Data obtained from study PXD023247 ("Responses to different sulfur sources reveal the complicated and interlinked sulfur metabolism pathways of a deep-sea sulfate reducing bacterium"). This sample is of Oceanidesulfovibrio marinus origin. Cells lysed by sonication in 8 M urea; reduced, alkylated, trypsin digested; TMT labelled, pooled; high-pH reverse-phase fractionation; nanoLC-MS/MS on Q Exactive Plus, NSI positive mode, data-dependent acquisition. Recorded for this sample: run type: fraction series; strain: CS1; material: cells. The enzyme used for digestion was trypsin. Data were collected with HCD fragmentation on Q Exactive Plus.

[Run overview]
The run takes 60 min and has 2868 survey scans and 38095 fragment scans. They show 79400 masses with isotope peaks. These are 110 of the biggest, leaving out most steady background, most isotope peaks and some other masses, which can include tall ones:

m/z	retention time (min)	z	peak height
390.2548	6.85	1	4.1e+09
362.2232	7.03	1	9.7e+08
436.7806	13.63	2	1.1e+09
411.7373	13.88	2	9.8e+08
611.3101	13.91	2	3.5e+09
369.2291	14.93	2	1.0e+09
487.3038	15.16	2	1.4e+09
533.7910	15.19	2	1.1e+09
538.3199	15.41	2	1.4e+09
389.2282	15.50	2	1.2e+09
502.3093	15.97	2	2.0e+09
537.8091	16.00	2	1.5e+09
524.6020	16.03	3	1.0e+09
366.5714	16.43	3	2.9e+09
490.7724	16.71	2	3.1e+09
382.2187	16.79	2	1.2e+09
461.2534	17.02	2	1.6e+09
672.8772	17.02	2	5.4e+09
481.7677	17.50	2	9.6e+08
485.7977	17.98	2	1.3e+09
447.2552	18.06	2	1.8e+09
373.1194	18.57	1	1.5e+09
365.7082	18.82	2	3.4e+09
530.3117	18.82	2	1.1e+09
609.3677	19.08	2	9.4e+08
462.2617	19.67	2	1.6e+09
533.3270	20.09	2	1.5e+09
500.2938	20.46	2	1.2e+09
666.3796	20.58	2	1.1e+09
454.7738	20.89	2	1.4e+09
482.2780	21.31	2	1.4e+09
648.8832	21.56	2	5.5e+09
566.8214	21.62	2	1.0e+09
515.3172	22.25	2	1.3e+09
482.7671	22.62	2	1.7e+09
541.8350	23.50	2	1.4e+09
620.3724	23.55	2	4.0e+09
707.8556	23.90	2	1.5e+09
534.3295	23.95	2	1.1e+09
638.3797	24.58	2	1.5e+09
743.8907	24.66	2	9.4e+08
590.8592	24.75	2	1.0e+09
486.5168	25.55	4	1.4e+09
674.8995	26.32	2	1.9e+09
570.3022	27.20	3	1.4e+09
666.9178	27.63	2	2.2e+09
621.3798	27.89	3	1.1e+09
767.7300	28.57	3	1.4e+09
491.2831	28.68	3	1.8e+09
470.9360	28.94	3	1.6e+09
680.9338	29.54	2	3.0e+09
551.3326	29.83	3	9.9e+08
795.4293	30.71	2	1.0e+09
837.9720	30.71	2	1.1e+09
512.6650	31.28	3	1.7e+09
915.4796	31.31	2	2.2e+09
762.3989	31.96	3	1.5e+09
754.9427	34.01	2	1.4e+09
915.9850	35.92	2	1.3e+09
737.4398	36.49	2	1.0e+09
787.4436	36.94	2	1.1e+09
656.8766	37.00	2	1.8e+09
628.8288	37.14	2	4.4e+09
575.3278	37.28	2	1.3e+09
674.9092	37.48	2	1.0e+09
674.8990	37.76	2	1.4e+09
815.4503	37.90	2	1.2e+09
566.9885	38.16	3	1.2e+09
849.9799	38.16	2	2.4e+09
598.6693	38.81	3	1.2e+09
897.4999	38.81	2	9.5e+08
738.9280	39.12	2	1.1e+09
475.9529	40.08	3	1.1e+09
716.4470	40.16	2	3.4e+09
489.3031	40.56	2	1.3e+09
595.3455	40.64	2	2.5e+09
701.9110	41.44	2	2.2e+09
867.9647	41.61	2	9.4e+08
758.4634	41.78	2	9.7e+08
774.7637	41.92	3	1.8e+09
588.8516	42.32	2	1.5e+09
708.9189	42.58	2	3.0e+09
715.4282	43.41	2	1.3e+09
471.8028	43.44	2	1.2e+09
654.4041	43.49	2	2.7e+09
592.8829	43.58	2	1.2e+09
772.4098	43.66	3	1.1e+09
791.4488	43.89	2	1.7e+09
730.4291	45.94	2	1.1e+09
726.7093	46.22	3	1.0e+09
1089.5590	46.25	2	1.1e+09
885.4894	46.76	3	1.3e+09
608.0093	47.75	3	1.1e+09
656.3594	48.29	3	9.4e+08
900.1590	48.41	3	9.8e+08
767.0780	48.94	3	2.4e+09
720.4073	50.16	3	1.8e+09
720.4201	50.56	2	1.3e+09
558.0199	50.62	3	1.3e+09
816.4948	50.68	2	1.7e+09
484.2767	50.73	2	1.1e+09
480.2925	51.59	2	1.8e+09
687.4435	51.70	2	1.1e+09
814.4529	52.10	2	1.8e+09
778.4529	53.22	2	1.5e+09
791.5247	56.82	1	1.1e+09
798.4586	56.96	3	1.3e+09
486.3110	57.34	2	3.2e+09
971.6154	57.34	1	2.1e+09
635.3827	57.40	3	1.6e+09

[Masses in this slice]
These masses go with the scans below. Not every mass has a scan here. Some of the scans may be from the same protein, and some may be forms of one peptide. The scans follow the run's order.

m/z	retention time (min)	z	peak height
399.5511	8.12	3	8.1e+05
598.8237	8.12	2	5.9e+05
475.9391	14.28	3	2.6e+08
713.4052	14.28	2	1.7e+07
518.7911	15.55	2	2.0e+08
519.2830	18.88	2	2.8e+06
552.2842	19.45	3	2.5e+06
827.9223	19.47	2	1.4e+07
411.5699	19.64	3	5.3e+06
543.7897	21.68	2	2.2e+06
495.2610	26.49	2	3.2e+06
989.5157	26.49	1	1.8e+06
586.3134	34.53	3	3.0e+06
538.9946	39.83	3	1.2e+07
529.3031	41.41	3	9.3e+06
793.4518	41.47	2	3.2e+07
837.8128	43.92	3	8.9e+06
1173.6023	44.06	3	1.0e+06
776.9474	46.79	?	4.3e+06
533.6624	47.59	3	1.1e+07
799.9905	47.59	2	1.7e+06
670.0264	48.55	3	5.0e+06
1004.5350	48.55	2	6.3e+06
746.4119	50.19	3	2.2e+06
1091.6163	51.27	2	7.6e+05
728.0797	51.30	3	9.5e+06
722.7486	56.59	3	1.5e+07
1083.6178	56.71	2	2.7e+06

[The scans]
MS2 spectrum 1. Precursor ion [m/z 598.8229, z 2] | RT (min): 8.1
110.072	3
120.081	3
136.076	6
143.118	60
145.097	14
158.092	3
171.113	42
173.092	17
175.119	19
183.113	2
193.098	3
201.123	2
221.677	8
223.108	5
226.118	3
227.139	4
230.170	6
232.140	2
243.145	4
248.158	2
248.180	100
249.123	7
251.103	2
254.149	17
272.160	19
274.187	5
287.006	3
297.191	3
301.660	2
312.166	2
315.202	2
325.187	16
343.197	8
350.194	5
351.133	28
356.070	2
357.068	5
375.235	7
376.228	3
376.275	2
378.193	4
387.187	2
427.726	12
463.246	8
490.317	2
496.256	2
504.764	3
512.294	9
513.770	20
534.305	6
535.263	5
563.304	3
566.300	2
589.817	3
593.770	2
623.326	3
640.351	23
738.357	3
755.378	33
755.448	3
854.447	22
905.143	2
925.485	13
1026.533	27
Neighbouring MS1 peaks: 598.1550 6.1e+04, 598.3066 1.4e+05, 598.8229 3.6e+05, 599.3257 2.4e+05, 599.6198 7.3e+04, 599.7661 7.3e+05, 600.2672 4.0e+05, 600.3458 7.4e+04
Matched peaks:
175.119 → y1
274.187 → y2
375.235 → y3
512.294 → y4
640.351 → y5
755.378 → y6
378.193 → y6^2+
854.447 → y7
427.726 → y7^2+
925.485 → y8
463.246 → y8^2+
1026.533 → y9
513.770 → y9^2+
563.304 → y10^2+
171.113 → b2
272.160 → b3
343.197 → b4
158.092 → y1-NH3
623.326 → y5-NH3
312.166 → y5-NH3^2+
738.357 → y6-NH3
504.764 → y9-H2O^2+
254.149 → b3-H2O
325.187 → b4-H2O
143.118 → a2
315.202 → a4
589.817 → parent-H2O^2+
145.097 → internal TA-CO
173.092 → internal TA
183.113 → internal VT-H2O
201.123 → internal VT
387.187 → internal TAVD
110.072 → H immonium
Proposed sequence: AVTAVDQHTVR
Estimated probability: 99%

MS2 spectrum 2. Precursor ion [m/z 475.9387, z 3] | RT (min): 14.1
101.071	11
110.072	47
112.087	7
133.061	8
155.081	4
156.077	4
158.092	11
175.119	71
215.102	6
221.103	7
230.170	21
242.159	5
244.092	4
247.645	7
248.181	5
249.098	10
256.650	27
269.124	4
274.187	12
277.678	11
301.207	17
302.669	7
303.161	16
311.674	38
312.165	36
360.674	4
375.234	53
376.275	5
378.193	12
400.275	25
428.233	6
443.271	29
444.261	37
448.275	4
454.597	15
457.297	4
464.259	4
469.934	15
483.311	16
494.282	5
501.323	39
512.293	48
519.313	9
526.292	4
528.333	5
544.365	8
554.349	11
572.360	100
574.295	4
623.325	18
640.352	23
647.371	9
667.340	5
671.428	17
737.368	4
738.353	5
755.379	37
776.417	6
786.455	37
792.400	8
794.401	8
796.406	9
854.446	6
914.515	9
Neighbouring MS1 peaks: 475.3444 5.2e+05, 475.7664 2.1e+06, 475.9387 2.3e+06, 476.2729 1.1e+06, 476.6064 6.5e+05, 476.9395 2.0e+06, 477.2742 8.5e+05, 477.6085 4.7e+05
Relative to scan 1, this peptide measures about 229.16 Da heavier. The peaks in common include scan 1's y1, y2, y3, y4, y5, y6, y6^2+ and y7. Moved by the same mass: scan 1's b2 to 400.275, b3 to 501.323, b4 to 572.360.
Matched peaks:
175.119 → y1
274.187 → y2
375.234 → y3
512.293 → y4
256.650 → y4^2+
640.352 → y5
755.379 → y6
378.193 → y6^2+
854.446 → y7
301.207 → b1
400.275 → b2
501.323 → b3
572.360 → b4
671.428 → b5
786.455 → b6
914.515 → b7
526.292 → b8^2+
158.092 → y1-NH3
494.282 → y4-H2O
247.645 → y4-H2O^2+
623.325 → y5-NH3
311.674 → y5-H2O^2+
312.165 → y5-NH3^2+
737.368 → y6-H2O
738.353 → y6-NH3
483.311 → b3-H2O
554.349 → b4-H2O
544.365 → a4
469.934 → parent-H2O^3+
215.102 → internal VD
244.092 → internal DQ
101.071 → Q immonium
110.072 → H immonium
112.087 → R-NH3 immonium
230.170 → tag ion
Proposed sequence: [+229.1629]-AVTAVDQHTVR
Estimated probability: 99%

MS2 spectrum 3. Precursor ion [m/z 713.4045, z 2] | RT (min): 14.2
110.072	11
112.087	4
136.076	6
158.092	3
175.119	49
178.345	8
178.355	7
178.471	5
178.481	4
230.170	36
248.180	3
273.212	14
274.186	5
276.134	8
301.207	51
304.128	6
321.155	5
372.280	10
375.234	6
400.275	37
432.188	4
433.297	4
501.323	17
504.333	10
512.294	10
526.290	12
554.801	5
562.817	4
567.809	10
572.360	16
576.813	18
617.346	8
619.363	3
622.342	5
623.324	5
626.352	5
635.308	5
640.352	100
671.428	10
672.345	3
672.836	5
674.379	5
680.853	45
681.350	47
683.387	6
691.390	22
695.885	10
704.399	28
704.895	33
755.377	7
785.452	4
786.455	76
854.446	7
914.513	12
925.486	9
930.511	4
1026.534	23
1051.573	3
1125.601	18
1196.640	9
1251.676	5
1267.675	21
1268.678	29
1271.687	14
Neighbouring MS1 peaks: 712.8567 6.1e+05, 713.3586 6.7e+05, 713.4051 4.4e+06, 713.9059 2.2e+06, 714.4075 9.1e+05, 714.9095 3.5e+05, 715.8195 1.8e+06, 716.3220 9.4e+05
The same neutral mass as scan 2, in a different charge state and at about the same time. Recurring here: that scan's b8^2+, y1, y2, y3, y4, y5, y6 and y7.
Matched peaks:
175.119 → y1
274.186 → y2
375.234 → y3
512.294 → y4
640.352 → y5
755.377 → y6
854.446 → y7
925.486 → y8
1026.534 → y9
1125.601 → y10
301.207 → b1
400.275 → b2
501.323 → b3
572.360 → b4
671.428 → b5
786.455 → b6
914.513 → b7
1051.573 → b8
526.290 → b8^2+
576.813 → b9^2+
626.352 → b10^2+
158.092 → y1-NH3
622.342 → y5-H2O
623.324 → y5-NH3
567.809 → b9-H2O^2+
617.346 → b10-H2O^2+
273.212 → a1
372.280 → a2
704.399 → parent-H2O^2+
704.895 → parent-NH3^2+
110.072 → H immonium
112.087 → R-NH3 immonium
230.170 → tag ion
Proposed sequence: [+229.1629]-AVTAVDQHTVR
Estimated probability: 99%

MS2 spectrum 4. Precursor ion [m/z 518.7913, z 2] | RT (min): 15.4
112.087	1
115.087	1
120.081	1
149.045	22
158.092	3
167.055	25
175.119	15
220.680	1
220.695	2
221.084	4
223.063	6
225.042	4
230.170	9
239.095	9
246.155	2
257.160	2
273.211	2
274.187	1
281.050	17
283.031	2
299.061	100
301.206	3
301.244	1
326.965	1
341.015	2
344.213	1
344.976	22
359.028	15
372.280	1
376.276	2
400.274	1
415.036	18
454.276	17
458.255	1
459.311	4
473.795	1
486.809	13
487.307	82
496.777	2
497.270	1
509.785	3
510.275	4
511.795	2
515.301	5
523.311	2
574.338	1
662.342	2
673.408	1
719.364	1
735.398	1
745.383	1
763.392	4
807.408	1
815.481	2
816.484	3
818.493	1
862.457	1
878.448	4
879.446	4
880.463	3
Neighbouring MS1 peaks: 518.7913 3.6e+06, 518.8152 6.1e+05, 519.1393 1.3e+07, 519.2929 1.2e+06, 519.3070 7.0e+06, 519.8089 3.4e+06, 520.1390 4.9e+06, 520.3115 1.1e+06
Matched peaks:
175.119 → y1
274.187 → y2
344.213 → b1
458.255 → b2
662.342 → b4
763.392 → b5
862.457 → b6
158.092 → y1-NH3
257.160 → y2-NH3
745.383 → b5-H2O
735.398 → a5
509.785 → parent-H2O^2+
510.275 → parent-NH3^2+
112.087 → R-NH3 immonium
120.081 → F immonium
230.170 → tag ion
Proposed sequence: [+229.1629]-NNFGTVR
Estimated probability: 90%

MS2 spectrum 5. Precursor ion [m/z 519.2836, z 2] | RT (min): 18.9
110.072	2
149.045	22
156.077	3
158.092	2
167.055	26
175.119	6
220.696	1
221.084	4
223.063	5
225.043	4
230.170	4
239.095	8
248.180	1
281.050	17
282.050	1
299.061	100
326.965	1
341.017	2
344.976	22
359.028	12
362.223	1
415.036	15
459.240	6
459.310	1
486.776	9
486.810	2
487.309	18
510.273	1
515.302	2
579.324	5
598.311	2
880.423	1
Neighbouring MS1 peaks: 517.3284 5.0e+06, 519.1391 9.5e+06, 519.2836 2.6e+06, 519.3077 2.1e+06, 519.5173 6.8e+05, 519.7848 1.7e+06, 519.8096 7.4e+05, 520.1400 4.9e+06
Matched peaks:
175.119 → y1
579.324 → y5
459.240 → b2
158.092 → y1-NH3
510.273 → parent-H2O^2+
230.170 → tag ion
Proposed sequence: [+229.1629]-NN[+0.9840]FGTVR
Estimated probability: 35%

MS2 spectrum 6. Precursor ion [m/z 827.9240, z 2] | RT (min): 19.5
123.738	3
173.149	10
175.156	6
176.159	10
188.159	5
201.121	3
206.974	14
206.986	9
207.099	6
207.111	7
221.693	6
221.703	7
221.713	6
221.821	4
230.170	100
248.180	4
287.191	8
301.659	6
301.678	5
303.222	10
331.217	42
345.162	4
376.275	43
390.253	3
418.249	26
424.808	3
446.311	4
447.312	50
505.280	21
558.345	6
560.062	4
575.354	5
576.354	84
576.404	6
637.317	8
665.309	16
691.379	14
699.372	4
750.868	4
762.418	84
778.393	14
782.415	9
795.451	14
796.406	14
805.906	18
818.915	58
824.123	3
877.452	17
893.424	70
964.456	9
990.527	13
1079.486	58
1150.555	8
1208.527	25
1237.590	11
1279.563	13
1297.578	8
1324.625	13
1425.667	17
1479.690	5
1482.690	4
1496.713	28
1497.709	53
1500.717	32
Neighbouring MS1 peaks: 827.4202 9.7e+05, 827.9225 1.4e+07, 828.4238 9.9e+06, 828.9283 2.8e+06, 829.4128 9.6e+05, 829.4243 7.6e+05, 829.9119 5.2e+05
Matched peaks:
376.275 → y1
447.312 → y2
576.354 → y3
691.379 → y4
762.418 → y5
877.452 → y6
990.527 → y7
1150.555 → y8
1237.590 → y9
1324.625 → y10
331.217 → b1
418.249 → b2
505.280 → b3
665.309 → b4
778.393 → b5
893.424 → b6
964.456 → b7
1079.486 → b8
1208.527 → b9
1279.563 → b10
558.345 → y3-H2O
303.222 → a1
390.253 → a2
637.317 → a4
818.915 → parent-H2O^2+
230.170 → tag ion
Proposed sequence: [+229.1629]-TSSC[+57.0215]LDADEAK[+229.1629]
Estimated probability: 99%

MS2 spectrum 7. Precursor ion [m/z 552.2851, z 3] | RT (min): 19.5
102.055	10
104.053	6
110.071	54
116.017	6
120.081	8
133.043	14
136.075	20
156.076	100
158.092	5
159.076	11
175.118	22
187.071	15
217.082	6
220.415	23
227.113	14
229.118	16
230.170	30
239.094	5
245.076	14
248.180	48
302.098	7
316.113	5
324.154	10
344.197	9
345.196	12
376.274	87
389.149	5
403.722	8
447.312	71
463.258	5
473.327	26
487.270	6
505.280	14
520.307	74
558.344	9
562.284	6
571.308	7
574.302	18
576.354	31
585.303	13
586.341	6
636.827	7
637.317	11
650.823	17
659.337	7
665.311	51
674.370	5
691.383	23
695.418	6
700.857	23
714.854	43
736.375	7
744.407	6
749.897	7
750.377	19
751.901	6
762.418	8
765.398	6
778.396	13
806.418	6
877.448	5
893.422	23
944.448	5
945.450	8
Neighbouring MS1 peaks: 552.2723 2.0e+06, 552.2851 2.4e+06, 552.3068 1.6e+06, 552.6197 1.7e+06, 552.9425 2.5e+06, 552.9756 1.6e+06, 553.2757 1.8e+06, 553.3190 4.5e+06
Same neutral mass as scan 6, in a different charge state and at about the same time. Recurring here: scan 6's b5, b6, y1, y2, y3, y4, y5 and y6.
Matched peaks:
376.274 → y1
447.312 → y2
576.354 → y3
691.383 → y4
762.418 → y5
877.448 → y6
505.280 → b3
665.311 → b4
778.396 → b5
893.422 → b6
558.344 → y3-H2O
744.407 → y5-H2O
487.270 → b3-H2O
637.317 → a4
302.098 → internal DAD
316.113 → internal ADE
389.149 → internal C[+57.0215]LD
102.055 → E immonium
133.043 → C(cam) immonium
230.170 → tag ion
Proposed sequence: [+229.1629]-TSSC[+57.0215]LDADEAK[+229.1629]
Estimated probability: 99%

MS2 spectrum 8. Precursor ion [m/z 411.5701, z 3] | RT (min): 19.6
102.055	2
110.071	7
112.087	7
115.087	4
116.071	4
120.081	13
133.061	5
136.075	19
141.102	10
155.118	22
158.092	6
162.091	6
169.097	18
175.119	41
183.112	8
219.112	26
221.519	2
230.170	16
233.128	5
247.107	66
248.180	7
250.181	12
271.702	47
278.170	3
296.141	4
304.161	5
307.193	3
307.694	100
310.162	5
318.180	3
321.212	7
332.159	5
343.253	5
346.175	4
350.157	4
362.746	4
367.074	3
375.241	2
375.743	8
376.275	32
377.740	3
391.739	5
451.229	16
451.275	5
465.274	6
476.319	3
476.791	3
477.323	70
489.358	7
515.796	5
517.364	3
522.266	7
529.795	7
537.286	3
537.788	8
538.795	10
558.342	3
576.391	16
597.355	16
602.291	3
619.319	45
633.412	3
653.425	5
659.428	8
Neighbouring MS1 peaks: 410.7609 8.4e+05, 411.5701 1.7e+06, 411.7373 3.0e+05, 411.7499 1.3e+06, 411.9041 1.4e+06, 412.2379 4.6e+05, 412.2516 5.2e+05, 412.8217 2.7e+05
Matched peaks:
175.119 → y1
304.161 → y2
451.229 → y3
522.266 → y4
619.319 → y5
310.162 → y5^2+
343.253 → b1
250.181 → b2^2+
307.694 → b3^2+
391.739 → b5^2+
465.274 → b6^2+
529.795 → b7^2+
158.092 → y1-NH3
602.291 → y5-NH3
597.355 → b3-NH3
102.055 → E immonium
112.087 → R-NH3 immonium
120.081 → F immonium
230.170 → tag ion
Proposed sequence: [+229.1629]-IRDPAFER
Estimated probability: 99%

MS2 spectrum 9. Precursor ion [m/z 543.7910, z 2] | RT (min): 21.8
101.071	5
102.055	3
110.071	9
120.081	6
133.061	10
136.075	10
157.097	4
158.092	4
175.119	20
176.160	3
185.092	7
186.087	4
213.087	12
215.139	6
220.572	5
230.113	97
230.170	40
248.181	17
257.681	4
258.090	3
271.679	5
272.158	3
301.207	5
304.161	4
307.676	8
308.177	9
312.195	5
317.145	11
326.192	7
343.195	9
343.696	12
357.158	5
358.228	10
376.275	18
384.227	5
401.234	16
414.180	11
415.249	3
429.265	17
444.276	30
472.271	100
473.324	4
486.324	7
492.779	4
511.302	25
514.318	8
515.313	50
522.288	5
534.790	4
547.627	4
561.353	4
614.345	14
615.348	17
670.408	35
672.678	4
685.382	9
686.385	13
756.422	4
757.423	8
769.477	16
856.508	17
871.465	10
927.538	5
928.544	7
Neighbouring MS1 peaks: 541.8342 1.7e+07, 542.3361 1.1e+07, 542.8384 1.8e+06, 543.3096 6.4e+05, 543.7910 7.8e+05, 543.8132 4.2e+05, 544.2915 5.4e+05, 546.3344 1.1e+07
Matched peaks: no ion series assigned
Proposed sequence: not identified

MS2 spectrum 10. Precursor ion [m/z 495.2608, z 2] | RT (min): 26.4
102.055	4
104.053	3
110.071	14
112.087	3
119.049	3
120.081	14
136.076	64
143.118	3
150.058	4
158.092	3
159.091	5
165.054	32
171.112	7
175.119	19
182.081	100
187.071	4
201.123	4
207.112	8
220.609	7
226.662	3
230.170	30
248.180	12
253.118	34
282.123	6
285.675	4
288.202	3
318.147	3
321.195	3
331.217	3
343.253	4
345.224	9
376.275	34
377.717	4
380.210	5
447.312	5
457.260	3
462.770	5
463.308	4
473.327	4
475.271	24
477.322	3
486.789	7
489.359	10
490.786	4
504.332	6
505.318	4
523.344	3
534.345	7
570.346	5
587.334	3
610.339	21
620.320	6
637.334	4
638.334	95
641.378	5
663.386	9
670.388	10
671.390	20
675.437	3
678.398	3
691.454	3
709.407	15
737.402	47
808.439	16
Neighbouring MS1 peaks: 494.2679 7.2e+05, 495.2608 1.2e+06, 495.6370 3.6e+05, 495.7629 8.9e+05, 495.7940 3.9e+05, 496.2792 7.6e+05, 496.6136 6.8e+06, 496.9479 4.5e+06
Matched peaks:
182.081 → y1
253.118 → y2
331.217 → b1
475.271 → b3
638.334 → b4
737.402 → b5
808.439 → b6
457.260 → b3-H2O
620.320 → b4-H2O
610.339 → a4
709.407 → a5
143.118 → internal VA-CO
171.112 → internal VA
136.076 → Y immonium
230.170 → tag ion
Proposed sequence: [+229.1629]-TGSYVAY
Estimated probability: 95%

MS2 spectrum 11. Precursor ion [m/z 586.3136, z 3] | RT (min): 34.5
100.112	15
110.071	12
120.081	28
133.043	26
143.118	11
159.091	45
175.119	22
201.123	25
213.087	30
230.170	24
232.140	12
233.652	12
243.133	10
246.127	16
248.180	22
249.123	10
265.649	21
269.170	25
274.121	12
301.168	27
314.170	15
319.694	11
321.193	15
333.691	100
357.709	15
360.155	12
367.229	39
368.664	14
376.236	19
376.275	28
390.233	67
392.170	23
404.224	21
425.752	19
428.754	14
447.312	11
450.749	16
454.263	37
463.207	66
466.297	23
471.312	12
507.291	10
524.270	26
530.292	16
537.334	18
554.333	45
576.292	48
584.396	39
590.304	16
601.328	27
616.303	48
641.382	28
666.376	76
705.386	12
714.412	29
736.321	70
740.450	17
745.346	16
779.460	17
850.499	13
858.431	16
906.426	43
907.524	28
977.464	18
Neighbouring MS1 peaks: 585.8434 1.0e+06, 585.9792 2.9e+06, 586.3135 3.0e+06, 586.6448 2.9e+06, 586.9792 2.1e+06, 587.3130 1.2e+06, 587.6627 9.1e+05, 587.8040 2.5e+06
Matched peaks:
175.119 → y1
232.140 → y2
392.170 → y3
463.207 → y4
576.292 → y5
736.321 → y6
368.664 → y6^2+
906.426 → y8
977.464 → y9
367.229 → b1
466.297 → b2
233.652 → b2^2+
537.334 → b3
269.170 → b3^2+
666.376 → b4
333.691 → b4^2+
779.460 → b5
390.233 → b5^2+
850.499 → b6
425.752 → b6^2+
907.524 → b7
454.263 → b7^2+
360.155 → y6-NH3^2+
243.133 → internal EL
246.127 → internal LC[+57.0215]-CO
274.121 → internal LC[+57.0215]
314.170 → internal AEL
110.071 → H immonium
133.043 → C(cam) immonium
230.170 → tag ion
Proposed sequence: [+229.1629]-HVAELAGLC[+57.0215]LAC[+57.0215]GR isolated at M+1
Estimated probability: 99%

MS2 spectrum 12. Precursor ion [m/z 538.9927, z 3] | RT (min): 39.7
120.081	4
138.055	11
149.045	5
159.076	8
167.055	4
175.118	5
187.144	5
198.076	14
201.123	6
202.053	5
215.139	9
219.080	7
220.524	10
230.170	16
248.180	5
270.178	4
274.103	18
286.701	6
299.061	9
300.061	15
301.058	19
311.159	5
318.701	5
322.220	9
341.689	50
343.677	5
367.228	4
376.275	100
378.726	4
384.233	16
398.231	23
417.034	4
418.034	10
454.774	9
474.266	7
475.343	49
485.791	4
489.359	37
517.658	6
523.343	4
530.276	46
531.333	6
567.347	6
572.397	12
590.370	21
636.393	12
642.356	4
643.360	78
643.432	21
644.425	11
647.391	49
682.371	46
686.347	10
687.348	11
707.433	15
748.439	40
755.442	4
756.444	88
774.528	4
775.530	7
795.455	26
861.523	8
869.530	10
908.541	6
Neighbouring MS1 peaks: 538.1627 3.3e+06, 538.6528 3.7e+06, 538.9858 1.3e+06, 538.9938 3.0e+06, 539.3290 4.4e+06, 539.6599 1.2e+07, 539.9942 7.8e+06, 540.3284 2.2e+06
Matched peaks:
376.275 → y1
489.359 → y2
636.393 → y3
318.701 → y3^2+
707.433 → y4
367.228 → b1
567.347 → b3
682.371 → b4
341.689 → b4^2+
795.455 → b5
398.231 → b5^2+
908.541 → b6
454.774 → b6^2+
572.397 → y3-CH4SO
286.701 → y3-CH4SO^2+
643.432 → y4-CH4SO
517.658 → parent-CH4SO^3+
230.170 → tag ion
Proposed sequence: [+229.1629]-HTVDIIAM[+15.9949]LK[+229.1629]
Estimated probability: 99%

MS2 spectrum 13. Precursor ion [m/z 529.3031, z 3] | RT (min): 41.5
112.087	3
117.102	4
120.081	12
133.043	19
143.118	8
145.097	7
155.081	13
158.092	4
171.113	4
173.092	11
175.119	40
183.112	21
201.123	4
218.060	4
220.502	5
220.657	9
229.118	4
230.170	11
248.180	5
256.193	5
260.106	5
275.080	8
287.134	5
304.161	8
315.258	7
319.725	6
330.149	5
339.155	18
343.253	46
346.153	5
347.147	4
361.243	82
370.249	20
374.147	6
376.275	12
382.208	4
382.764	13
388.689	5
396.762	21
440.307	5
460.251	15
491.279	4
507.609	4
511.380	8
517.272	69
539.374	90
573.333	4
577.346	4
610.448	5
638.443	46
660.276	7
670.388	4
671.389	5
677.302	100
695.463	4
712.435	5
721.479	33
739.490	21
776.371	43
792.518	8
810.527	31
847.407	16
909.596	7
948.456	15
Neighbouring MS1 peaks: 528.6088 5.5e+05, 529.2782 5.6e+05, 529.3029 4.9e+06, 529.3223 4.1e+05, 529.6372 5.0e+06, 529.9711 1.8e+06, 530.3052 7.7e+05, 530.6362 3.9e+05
Matched peaks:
175.119 → y1
304.161 → y2
460.251 → y4
517.272 → y5
677.302 → y6
339.155 → y6^2+
776.371 → y7
388.689 → y7^2+
847.407 → y8
948.456 → y9
343.253 → b1
440.307 → b2
539.374 → b3
638.443 → b4
739.490 → b5
810.527 → b6
909.596 → b7
158.092 → y1-NH3
287.134 → y2-NH3
660.276 → y6-NH3
330.149 → y6-H2O^2+
721.479 → b5-H2O
792.518 → b6-H2O
315.258 → a1
511.380 → a3
610.448 → a4
143.118 → internal AV-CO
145.097 → internal TA-CO
155.081 → internal TA-H2O
171.113 → internal AV
173.092 → internal TA
183.112 → internal VT-H2O
201.123 → internal VT
218.060 → internal C[+57.0215]G
229.118 → internal VE
260.106 → internal VC[+57.0215]
275.080 → internal C[+57.0215]GG
374.147 → internal VC[+57.0215]GG
112.087 → R-NH3 immonium
133.043 → C(cam) immonium
230.170 → tag ion
Proposed sequence: [+229.1629]-LPVVTAVC[+57.0215]GGVER
Estimated probability: 99%

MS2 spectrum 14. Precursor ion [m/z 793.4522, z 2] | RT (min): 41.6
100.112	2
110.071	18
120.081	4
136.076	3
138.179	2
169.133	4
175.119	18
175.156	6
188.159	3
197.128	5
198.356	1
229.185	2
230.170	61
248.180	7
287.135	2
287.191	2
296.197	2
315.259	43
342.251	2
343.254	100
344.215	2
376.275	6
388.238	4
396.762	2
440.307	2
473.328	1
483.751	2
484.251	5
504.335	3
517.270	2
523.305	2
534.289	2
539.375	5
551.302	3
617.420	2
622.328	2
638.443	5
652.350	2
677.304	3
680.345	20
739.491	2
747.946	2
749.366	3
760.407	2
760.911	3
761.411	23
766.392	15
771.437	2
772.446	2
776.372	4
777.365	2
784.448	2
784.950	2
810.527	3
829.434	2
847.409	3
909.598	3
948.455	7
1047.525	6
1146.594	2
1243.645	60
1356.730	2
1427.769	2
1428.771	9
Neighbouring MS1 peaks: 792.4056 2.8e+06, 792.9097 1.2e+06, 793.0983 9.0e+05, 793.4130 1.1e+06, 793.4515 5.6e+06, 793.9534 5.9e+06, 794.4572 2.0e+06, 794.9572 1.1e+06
The same neutral mass as scan 13, at another charge and at about the same time. Recurring here: scan 13's b6, b7, y1, y5, y6, y7, y8 and y9.
Matched peaks:
175.119 → y1
517.270 → y5
677.304 → y6
776.372 → y7
847.409 → y8
948.455 → y9
1047.525 → y10
1146.594 → y11
1243.645 → y12
622.328 → y12^2+
343.254 → b1
440.307 → b2
539.375 → b3
638.443 → b4
739.491 → b5
810.527 → b6
909.598 → b7
287.135 → y2-NH3
315.259 → a1
784.448 → parent-H2O^2+
169.133 → internal PV-CO
197.128 → internal PV
296.197 → internal PVV
230.170 → tag ion
784.950 → parent-H2O^2+ isotope
Proposed sequence: [+229.1629]-LPVVTAVC[+57.0215]GGVER
Estimated probability: 99%

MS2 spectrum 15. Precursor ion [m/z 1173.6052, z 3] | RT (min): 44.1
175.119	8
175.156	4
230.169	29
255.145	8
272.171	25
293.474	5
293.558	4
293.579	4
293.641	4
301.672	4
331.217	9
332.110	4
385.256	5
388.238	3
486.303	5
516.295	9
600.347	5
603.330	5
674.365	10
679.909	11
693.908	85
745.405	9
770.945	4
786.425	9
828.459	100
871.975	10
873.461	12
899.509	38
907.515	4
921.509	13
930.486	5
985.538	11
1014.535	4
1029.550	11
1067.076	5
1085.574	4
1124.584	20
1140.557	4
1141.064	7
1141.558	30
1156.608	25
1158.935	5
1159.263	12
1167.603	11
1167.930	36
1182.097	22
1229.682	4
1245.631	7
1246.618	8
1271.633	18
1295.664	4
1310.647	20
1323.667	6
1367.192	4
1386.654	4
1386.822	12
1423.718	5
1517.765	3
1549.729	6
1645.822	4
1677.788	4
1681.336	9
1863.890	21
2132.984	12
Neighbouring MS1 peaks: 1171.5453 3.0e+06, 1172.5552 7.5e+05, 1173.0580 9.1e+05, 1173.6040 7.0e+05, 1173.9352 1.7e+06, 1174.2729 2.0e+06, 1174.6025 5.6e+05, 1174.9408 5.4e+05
Matched peaks:
175.119 → y1
272.171 → y2
385.256 → y3
486.303 → y4
600.347 → y5
786.425 → y6
899.509 → y7
1014.535 → y8
1085.574 → y9
1156.608 → y10
1271.633 → y11
1386.654 → y12
1549.729 → y13
1677.788 → y14
1863.890 → y16
2132.984 → y19
1245.631 → y20^2+
1323.667 → y22^2+
331.217 → b1
388.238 → b2
516.295 → b3
603.330 → b4
674.365 → b5
745.405 → b6
873.461 → b7
930.486 → b8
1029.550 → b9
1386.822 → b10
693.908 → b10^2+
770.945 → b12^2+
828.459 → b13^2+
871.975 → b14^2+
921.509 → b15^2+
985.538 → b16^2+
1067.076 → b17^2+
1124.584 → b18^2+
1182.097 → b19^2+
1310.647 → b22^2+
1367.192 → b23^2+
255.145 → y2-NH3
1167.603 → parent-H2O^3+
1167.930 → parent-NH3^3+
230.169 → tag ion
Proposed sequence: [+229.1629]-TGQSAAQGVK[+229.1629]PGDSVQYDDAADIWNTIPR
Estimated probability: 99%

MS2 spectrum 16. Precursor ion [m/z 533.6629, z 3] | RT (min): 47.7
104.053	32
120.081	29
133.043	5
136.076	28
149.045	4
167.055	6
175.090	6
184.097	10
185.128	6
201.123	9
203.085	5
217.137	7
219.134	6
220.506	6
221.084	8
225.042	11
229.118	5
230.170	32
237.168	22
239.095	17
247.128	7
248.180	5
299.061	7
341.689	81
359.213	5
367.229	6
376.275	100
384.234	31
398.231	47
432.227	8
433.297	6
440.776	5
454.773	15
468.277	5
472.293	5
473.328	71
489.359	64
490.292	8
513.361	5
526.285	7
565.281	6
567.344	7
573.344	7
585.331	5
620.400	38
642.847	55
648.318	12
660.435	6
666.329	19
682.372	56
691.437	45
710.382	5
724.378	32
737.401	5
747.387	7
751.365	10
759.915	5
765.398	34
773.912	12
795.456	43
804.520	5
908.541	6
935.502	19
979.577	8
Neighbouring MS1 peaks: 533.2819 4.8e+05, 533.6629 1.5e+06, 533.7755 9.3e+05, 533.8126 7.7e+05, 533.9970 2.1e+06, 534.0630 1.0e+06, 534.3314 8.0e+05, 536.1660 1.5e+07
Against scan 12, the neutral mass is about 15.99 Da lighter. The peaks in common include scan 12's b4, b4^2+, b5, b5^2+, b6, b6^2+, y1 and y2. Shifted by that mass: scan 12's y3 to 620.400, y4 to 691.437.
Matched peaks:
376.275 → y1
489.359 → y2
620.400 → y3
691.437 → y4
804.520 → y5
367.229 → b1
468.277 → b2
567.344 → b3
682.372 → b4
341.689 → b4^2+
795.456 → b5
398.231 → b5^2+
908.541 → b6
454.773 → b6^2+
979.577 → b7
490.292 → b7^2+
175.090 → internal AM-CO
185.128 → internal IA
201.123 → internal TV
203.085 → internal AM
229.118 → internal DI
104.053 → M immonium
230.170 → tag ion
Proposed sequence: [+229.1629]-HTVDIIAMLK[+229.1629]
Estimated probability: 99%

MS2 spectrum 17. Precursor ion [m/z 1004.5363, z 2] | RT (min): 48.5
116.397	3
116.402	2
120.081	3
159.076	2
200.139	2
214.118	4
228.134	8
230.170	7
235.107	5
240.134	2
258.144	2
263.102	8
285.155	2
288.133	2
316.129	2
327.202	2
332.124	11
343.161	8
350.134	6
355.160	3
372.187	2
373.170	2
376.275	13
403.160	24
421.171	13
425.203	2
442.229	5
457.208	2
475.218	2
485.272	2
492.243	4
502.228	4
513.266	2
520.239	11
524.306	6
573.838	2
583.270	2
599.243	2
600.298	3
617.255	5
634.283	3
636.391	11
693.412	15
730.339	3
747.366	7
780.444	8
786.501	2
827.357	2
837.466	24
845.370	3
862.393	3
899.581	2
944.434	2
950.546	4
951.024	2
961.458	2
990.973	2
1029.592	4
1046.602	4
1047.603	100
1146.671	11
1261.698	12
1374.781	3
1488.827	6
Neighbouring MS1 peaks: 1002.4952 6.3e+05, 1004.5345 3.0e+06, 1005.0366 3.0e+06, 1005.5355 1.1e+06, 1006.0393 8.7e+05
Matched peaks:
376.275 → y1
636.391 → y3
693.412 → y4
780.444 → y5
837.466 → y6
950.546 → y7
1047.603 → y8
524.306 → y8^2+
1146.671 → y9
573.838 → y9^2+
1261.698 → y10
1374.781 → y11
1488.827 → y12
263.102 → b2
350.134 → b3
421.171 → b4
520.239 → b5
634.283 → b6
747.366 → b7
862.393 → b8
961.458 → b9
1029.592 → y8-H2O
332.124 → b3-H2O
403.160 → b4-H2O
502.228 → b5-H2O
617.255 → b6-NH3
730.339 → b7-NH3
845.370 → b8-NH3
944.434 → b9-NH3
235.107 → a2
492.243 → a5
159.076 → internal SA
200.139 → internal NL-CO
214.118 → internal VN
228.134 → internal NL
240.134 → internal SAV-H2O
258.144 → internal SAV
285.155 → internal AVN
327.202 → internal VNL
343.161 → internal NLD
372.187 → internal SAVN
442.229 → internal VNLD
120.081 → F immonium
230.170 → tag ion
Proposed sequence: DFSAVNLDVPIGSGPYK[+229.1629]
Estimated probability: 99%

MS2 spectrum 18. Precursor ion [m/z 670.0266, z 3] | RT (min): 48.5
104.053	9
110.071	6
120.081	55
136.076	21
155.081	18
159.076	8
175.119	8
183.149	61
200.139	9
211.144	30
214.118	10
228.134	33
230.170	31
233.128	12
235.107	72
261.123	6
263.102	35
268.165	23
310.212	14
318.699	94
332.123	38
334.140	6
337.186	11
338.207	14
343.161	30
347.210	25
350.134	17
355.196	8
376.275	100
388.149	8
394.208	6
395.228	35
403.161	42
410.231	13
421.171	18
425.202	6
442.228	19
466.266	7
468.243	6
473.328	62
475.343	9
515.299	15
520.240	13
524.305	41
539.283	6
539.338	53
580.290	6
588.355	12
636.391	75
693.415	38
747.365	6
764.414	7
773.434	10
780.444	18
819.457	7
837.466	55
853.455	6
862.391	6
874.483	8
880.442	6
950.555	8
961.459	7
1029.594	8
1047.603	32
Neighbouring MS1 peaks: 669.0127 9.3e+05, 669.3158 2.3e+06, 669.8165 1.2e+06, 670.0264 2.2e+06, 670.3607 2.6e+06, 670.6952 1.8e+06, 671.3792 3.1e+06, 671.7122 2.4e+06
Same neutral mass as scan 17, at another charge and at about the same time. Shared peaks include scan 17's y1, y3, y4, y5, y6, y7, y8 and y8^2+.
Matched peaks:
376.275 → y1
539.338 → y2
636.391 → y3
318.699 → y3^2+
693.415 → y4
347.210 → y4^2+
780.444 → y5
837.466 → y6
950.555 → y7
1047.603 → y8
524.305 → y8^2+
263.102 → b2
350.134 → b3
421.171 → b4
520.240 → b5
747.365 → b7
862.391 → b8
961.459 → b9
819.457 → y6-H2O
410.231 → y6-H2O^2+
1029.594 → y8-H2O
515.299 → y8-H2O^2+
332.123 → b3-H2O
403.161 → b4-H2O
235.107 → a2
155.081 → internal GP
159.076 → internal SA
183.149 → internal PI-CO
200.139 → internal NL-CO
211.144 → internal PI
214.118 → internal VN
228.134 → internal NL
233.128 → internal PY-CO
261.123 → internal PY
268.165 → internal PIG
310.212 → internal VPI
343.161 → internal NLD
355.196 → internal PIGS
442.228 → internal VNLD
120.081 → F immonium
136.076 → Y immonium
230.170 → tag ion
Proposed sequence: DFSAVNLDVPIGSGPYK[+229.1629]
Estimated probability: 99%

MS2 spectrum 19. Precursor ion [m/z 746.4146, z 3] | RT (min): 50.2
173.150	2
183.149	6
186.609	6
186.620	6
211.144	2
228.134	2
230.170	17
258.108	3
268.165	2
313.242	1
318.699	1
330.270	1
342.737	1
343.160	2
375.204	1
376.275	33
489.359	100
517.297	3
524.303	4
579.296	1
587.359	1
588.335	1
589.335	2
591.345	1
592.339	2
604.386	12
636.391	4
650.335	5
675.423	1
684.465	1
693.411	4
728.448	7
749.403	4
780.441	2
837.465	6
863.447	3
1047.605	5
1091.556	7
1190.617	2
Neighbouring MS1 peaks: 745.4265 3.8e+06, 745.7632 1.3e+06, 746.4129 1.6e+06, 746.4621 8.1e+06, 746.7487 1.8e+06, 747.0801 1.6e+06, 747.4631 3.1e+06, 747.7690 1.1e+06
Compared with scan 17, the neutral mass is about 229.16 Da heavier. Shared peaks include that scan's y1, y3, y4, y5, y6, y8 and y8^2+. Shifted by that mass: scan 17's b3 to 579.296, b4 to 650.335, b5 to 749.403, b6 to 863.447, b8 to 1091.556.
Matched peaks:
376.275 → y1
636.391 → y3
318.699 → y3^2+
693.411 → y4
780.441 → y5
837.465 → y6
1047.605 → y8
524.303 → y8^2+
579.296 → b3
650.335 → b4
749.403 → b5
863.447 → b6
1091.556 → b8
1190.617 → b9
268.165 → internal PIG
343.160 → internal NLD
230.170 → tag ion
Proposed sequence: [+229.1629]-DFSAVNLDVPIGSGPYK[+229.1629]
Estimated probability: 99%

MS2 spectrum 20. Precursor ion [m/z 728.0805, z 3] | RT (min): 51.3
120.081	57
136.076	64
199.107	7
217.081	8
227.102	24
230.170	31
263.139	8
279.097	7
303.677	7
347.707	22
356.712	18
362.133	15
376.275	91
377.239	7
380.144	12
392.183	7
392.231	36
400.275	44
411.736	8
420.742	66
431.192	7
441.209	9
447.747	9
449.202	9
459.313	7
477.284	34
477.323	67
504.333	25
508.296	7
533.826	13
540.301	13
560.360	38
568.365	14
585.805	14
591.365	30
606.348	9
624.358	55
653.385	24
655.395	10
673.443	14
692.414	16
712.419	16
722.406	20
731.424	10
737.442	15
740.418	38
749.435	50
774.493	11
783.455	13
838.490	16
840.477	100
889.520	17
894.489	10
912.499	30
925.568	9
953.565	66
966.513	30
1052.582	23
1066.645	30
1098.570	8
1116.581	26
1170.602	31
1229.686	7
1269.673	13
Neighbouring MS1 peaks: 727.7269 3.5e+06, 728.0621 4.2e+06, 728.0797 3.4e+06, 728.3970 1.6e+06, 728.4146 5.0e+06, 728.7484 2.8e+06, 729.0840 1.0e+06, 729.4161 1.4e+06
Matched peaks:
376.275 → y1
477.323 → y2
624.358 → y3
737.442 → y4
838.490 → y5
1116.581 → y7
400.275 → b2
568.365 → b4
655.395 → b5
712.419 → b6
783.455 → b7
840.477 → b8
953.565 → b9
1066.645 → b10
459.313 → y2-H2O
560.360 → y3-CH4SO
606.348 → y3-H2O
303.677 → y3-H2O^2+
673.443 → y4-CH4SO
774.493 → y5-CH4SO
889.520 → y6-CH4SO
1052.582 → y7-CH4SO
1098.570 → y7-H2O
925.568 → a9
722.406 → parent-NH3^3+
217.081 → internal DT
279.097 → internal YD
362.133 → internal YDT-H2O
380.144 → internal YDT
392.183 → internal IYD
441.209 → internal PASGAG
136.076 → Y immonium
230.170 → tag ion
Proposed sequence: [+229.1629]-GIPASGAGLIYDTLM[+15.9949]TK[+229.1629]
Estimated probability: 99%
Likely also present: [+229.1629]-FYISPEFGVYGTSQK[+229.1629]/3 at m/z 727.73, with y2 504.333, b2 540.301, y3 591.365, b3 653.385, y4 692.414, b4 740.418, y5 749.435, y6 912.499, b6 966.513, b8 1170.602, b9 1269.673

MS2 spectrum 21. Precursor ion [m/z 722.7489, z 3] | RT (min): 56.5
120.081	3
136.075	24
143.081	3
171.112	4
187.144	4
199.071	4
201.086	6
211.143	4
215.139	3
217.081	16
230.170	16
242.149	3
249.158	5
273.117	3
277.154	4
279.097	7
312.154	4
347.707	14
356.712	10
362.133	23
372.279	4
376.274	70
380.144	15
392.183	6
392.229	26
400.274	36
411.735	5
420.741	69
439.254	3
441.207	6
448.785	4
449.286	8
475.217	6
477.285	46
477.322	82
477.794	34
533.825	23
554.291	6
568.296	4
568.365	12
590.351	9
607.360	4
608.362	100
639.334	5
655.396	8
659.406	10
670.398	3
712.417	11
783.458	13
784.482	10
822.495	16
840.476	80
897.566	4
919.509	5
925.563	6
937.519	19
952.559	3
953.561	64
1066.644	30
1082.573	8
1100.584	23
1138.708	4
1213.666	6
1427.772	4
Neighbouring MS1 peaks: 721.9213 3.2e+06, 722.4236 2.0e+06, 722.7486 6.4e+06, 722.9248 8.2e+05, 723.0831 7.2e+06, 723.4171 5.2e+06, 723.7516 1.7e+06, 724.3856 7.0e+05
Relative to scan 20, this peptide measures about 15.99 Da lighter. Recurring here: scan 20's b5, b6, b7, b8, b9, b10, y1 and y2. Shifted by that mass: that scan's y3 to 608.362, y5 to 822.495, y7 to 1100.584.
Matched peaks:
376.274 → y1
477.322 → y2
608.362 → y3
822.495 → y5
937.519 → y6
1100.584 → y7
1213.666 → y8
400.274 → b2
568.365 → b4
655.396 → b5
712.417 → b6
783.458 → b7
840.476 → b8
953.561 → b9
1066.644 → b10
590.351 → y3-H2O
919.509 → y6-H2O
1082.573 → y7-H2O
1427.772 → b13-H2O
372.279 → a2
925.563 → a9
171.112 → internal GL
187.144 → internal TL-CO
199.071 → internal DT-H2O
211.143 → internal IP
215.139 → internal TL
217.081 → internal DT
242.149 → internal AGL
249.158 → internal IY-CO
273.117 → internal SGAG
277.154 → internal IY
279.097 → internal YD
362.133 → internal YDT-H2O
380.144 → internal YDT
392.183 → internal IYD
441.207 → internal PASGAG
136.075 → Y immonium
230.170 → tag ion
Proposed sequence: [+229.1629]-GIPASGAGLIYDTLMTK[+229.1629]
Estimated probability: 99%

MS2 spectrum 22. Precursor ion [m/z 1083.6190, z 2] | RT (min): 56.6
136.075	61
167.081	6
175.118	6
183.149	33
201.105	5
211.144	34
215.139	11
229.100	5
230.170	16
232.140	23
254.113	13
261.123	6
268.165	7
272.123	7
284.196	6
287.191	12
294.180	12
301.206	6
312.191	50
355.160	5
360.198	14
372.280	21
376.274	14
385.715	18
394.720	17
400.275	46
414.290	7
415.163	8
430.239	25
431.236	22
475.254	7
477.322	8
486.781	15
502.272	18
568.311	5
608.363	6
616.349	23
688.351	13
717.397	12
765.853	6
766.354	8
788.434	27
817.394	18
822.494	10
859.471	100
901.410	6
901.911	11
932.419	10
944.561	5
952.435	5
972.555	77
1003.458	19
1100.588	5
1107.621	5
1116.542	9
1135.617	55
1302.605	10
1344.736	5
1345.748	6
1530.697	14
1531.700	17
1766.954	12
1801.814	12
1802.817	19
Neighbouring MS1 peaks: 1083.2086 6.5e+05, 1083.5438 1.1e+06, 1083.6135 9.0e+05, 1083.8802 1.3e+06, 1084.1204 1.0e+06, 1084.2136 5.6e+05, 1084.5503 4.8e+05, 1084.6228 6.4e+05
Same neutral mass as scan 21, in a different charge state and at about the same time. Shared peaks include that scan's b2, y1, y2, y3, y5 and y7.
Matched peaks:
376.274 → y1
477.322 → y2
608.363 → y3
822.494 → y5
1100.588 → y7
1766.954 → y15
287.191 → b1
400.275 → b2
1344.736 → b12
372.280 → a2
136.075 → Y immonium
230.170 → tag ion
1345.748 → b12 isotope
Proposed sequence: [+229.1629]-GIPASGAGLIYDTLMTK[+229.1629]
Estimated probability: 90%

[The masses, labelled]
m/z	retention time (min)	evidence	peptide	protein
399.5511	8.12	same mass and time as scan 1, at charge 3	AVTAVDQHTVR	ABC transporter substrate-binding protein (A0ABX6NCW1)
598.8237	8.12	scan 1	AVTAVDQHTVR	ABC transporter substrate-binding protein (A0ABX6NCW1)
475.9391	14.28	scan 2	[+229.1629]-AVTAVDQHTVR	ABC transporter substrate-binding protein (A0ABX6NCW1)
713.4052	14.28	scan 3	[+229.1629]-AVTAVDQHTVR	ABC transporter substrate-binding protein (A0ABX6NCW1)
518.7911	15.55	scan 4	[+229.1629]-NNFGTVR	ABC transporter substrate-binding protein (A0ABX6NCW1)
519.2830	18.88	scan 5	[+229.1629]-NN[+0.9840]FGTVR (only a guess)	ABC transporter substrate-binding protein (A0ABX6NCW1), if the peptide is right
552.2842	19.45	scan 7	[+229.1629]-TSSC[+57.0215]LDADEAK[+229.1629]	DUF1844 domain-containing protein (A0A6P1ZJ41)
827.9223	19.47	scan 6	[+229.1629]-TSSC[+57.0215]LDADEAK[+229.1629]	DUF1844 domain-containing protein (A0A6P1ZJ41)
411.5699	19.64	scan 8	[+229.1629]-IRDPAFER	ABC transporter substrate-binding protein (A0ABX6NCW1)
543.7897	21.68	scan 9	unknown	-
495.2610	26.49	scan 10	[+229.1629]-TGSYVAY	ABC transporter substrate-binding protein (A0ABX6NCW1)
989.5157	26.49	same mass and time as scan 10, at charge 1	[+229.1629]-TGSYVAY	ABC transporter substrate-binding protein (A0ABX6NCW1)
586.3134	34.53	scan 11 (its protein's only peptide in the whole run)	[+229.1629]-HVAELAGLC[+57.0215]LAC[+57.0215]GR isolated at M+1	4Fe-4S dicluster domain-containing protein (A0ABX6NF03) (rests on one peptide)
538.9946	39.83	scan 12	[+229.1629]-HTVDIIAM[+15.9949]LK[+229.1629]	DUF1844 domain-containing protein (A0A6P1ZJ41)
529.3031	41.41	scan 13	[+229.1629]-LPVVTAVC[+57.0215]GGVER	Uncharacterized protein (A0ABX6NN58)
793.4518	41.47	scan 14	[+229.1629]-LPVVTAVC[+57.0215]GGVER	Uncharacterized protein (A0ABX6NN58)
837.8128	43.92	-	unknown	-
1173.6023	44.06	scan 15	[+229.1629]-TGQSAAQGVK[+229.1629]PGDSVQYDDAADIWNTIPR	Uncharacterized protein (A0ABX6NN58)
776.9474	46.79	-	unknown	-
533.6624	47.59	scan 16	[+229.1629]-HTVDIIAMLK[+229.1629]	DUF1844 domain-containing protein (A0A6P1ZJ41)
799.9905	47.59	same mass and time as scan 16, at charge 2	[+229.1629]-HTVDIIAMLK[+229.1629]	DUF1844 domain-containing protein (A0A6P1ZJ41)
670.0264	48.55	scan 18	DFSAVNLDVPIGSGPYK[+229.1629]	ABC transporter substrate-binding protein (A0ABX6NCW1)
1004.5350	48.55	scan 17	DFSAVNLDVPIGSGPYK[+229.1629]	ABC transporter substrate-binding protein (A0ABX6NCW1)
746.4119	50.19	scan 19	[+229.1629]-DFSAVNLDVPIGSGPYK[+229.1629]	ABC transporter substrate-binding protein (A0ABX6NCW1)
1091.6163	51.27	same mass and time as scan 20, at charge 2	[+229.1629]-GIPASGAGLIYDTLM[+15.9949]TK[+229.1629]	ABC transporter substrate-binding protein (A0ABX6NCW1)
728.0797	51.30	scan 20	[+229.1629]-GIPASGAGLIYDTLM[+15.9949]TK[+229.1629]	ABC transporter substrate-binding protein (A0ABX6NCW1)
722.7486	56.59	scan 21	[+229.1629]-GIPASGAGLIYDTLMTK[+229.1629]	ABC transporter substrate-binding protein (A0ABX6NCW1)
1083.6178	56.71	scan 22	[+229.1629]-GIPASGAGLIYDTLMTK[+229.1629]	ABC transporter substrate-binding protein (A0ABX6NCW1)

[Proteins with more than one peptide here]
- Scans 1, 2, 3, 4, 8, 10, 17, 18, 19, 20, 21 and 22: 6 peptides of ABC transporter substrate-binding protein (E8L03_05610, A0ABX6NCW1). These scans cover residues 78-94, 164-174, 204-220, 226-232, 250-256 and 441-448 of its 607 residues. Scan 5 may belong here too.
- Scans 6, 7, 12 and 16: 2 peptides of DUF1844 domain-containing protein (DQK91_03335, A0A6P1ZJ41). These scans cover residues 73-82 and 85-95 of its 113 residues.
- Scans 13, 14 and 15: 2 peptides of Uncharacterized protein (E8L03_20025, A0ABX6NN58). These scans cover residues 149-177 and 246-258 of its 474 residues.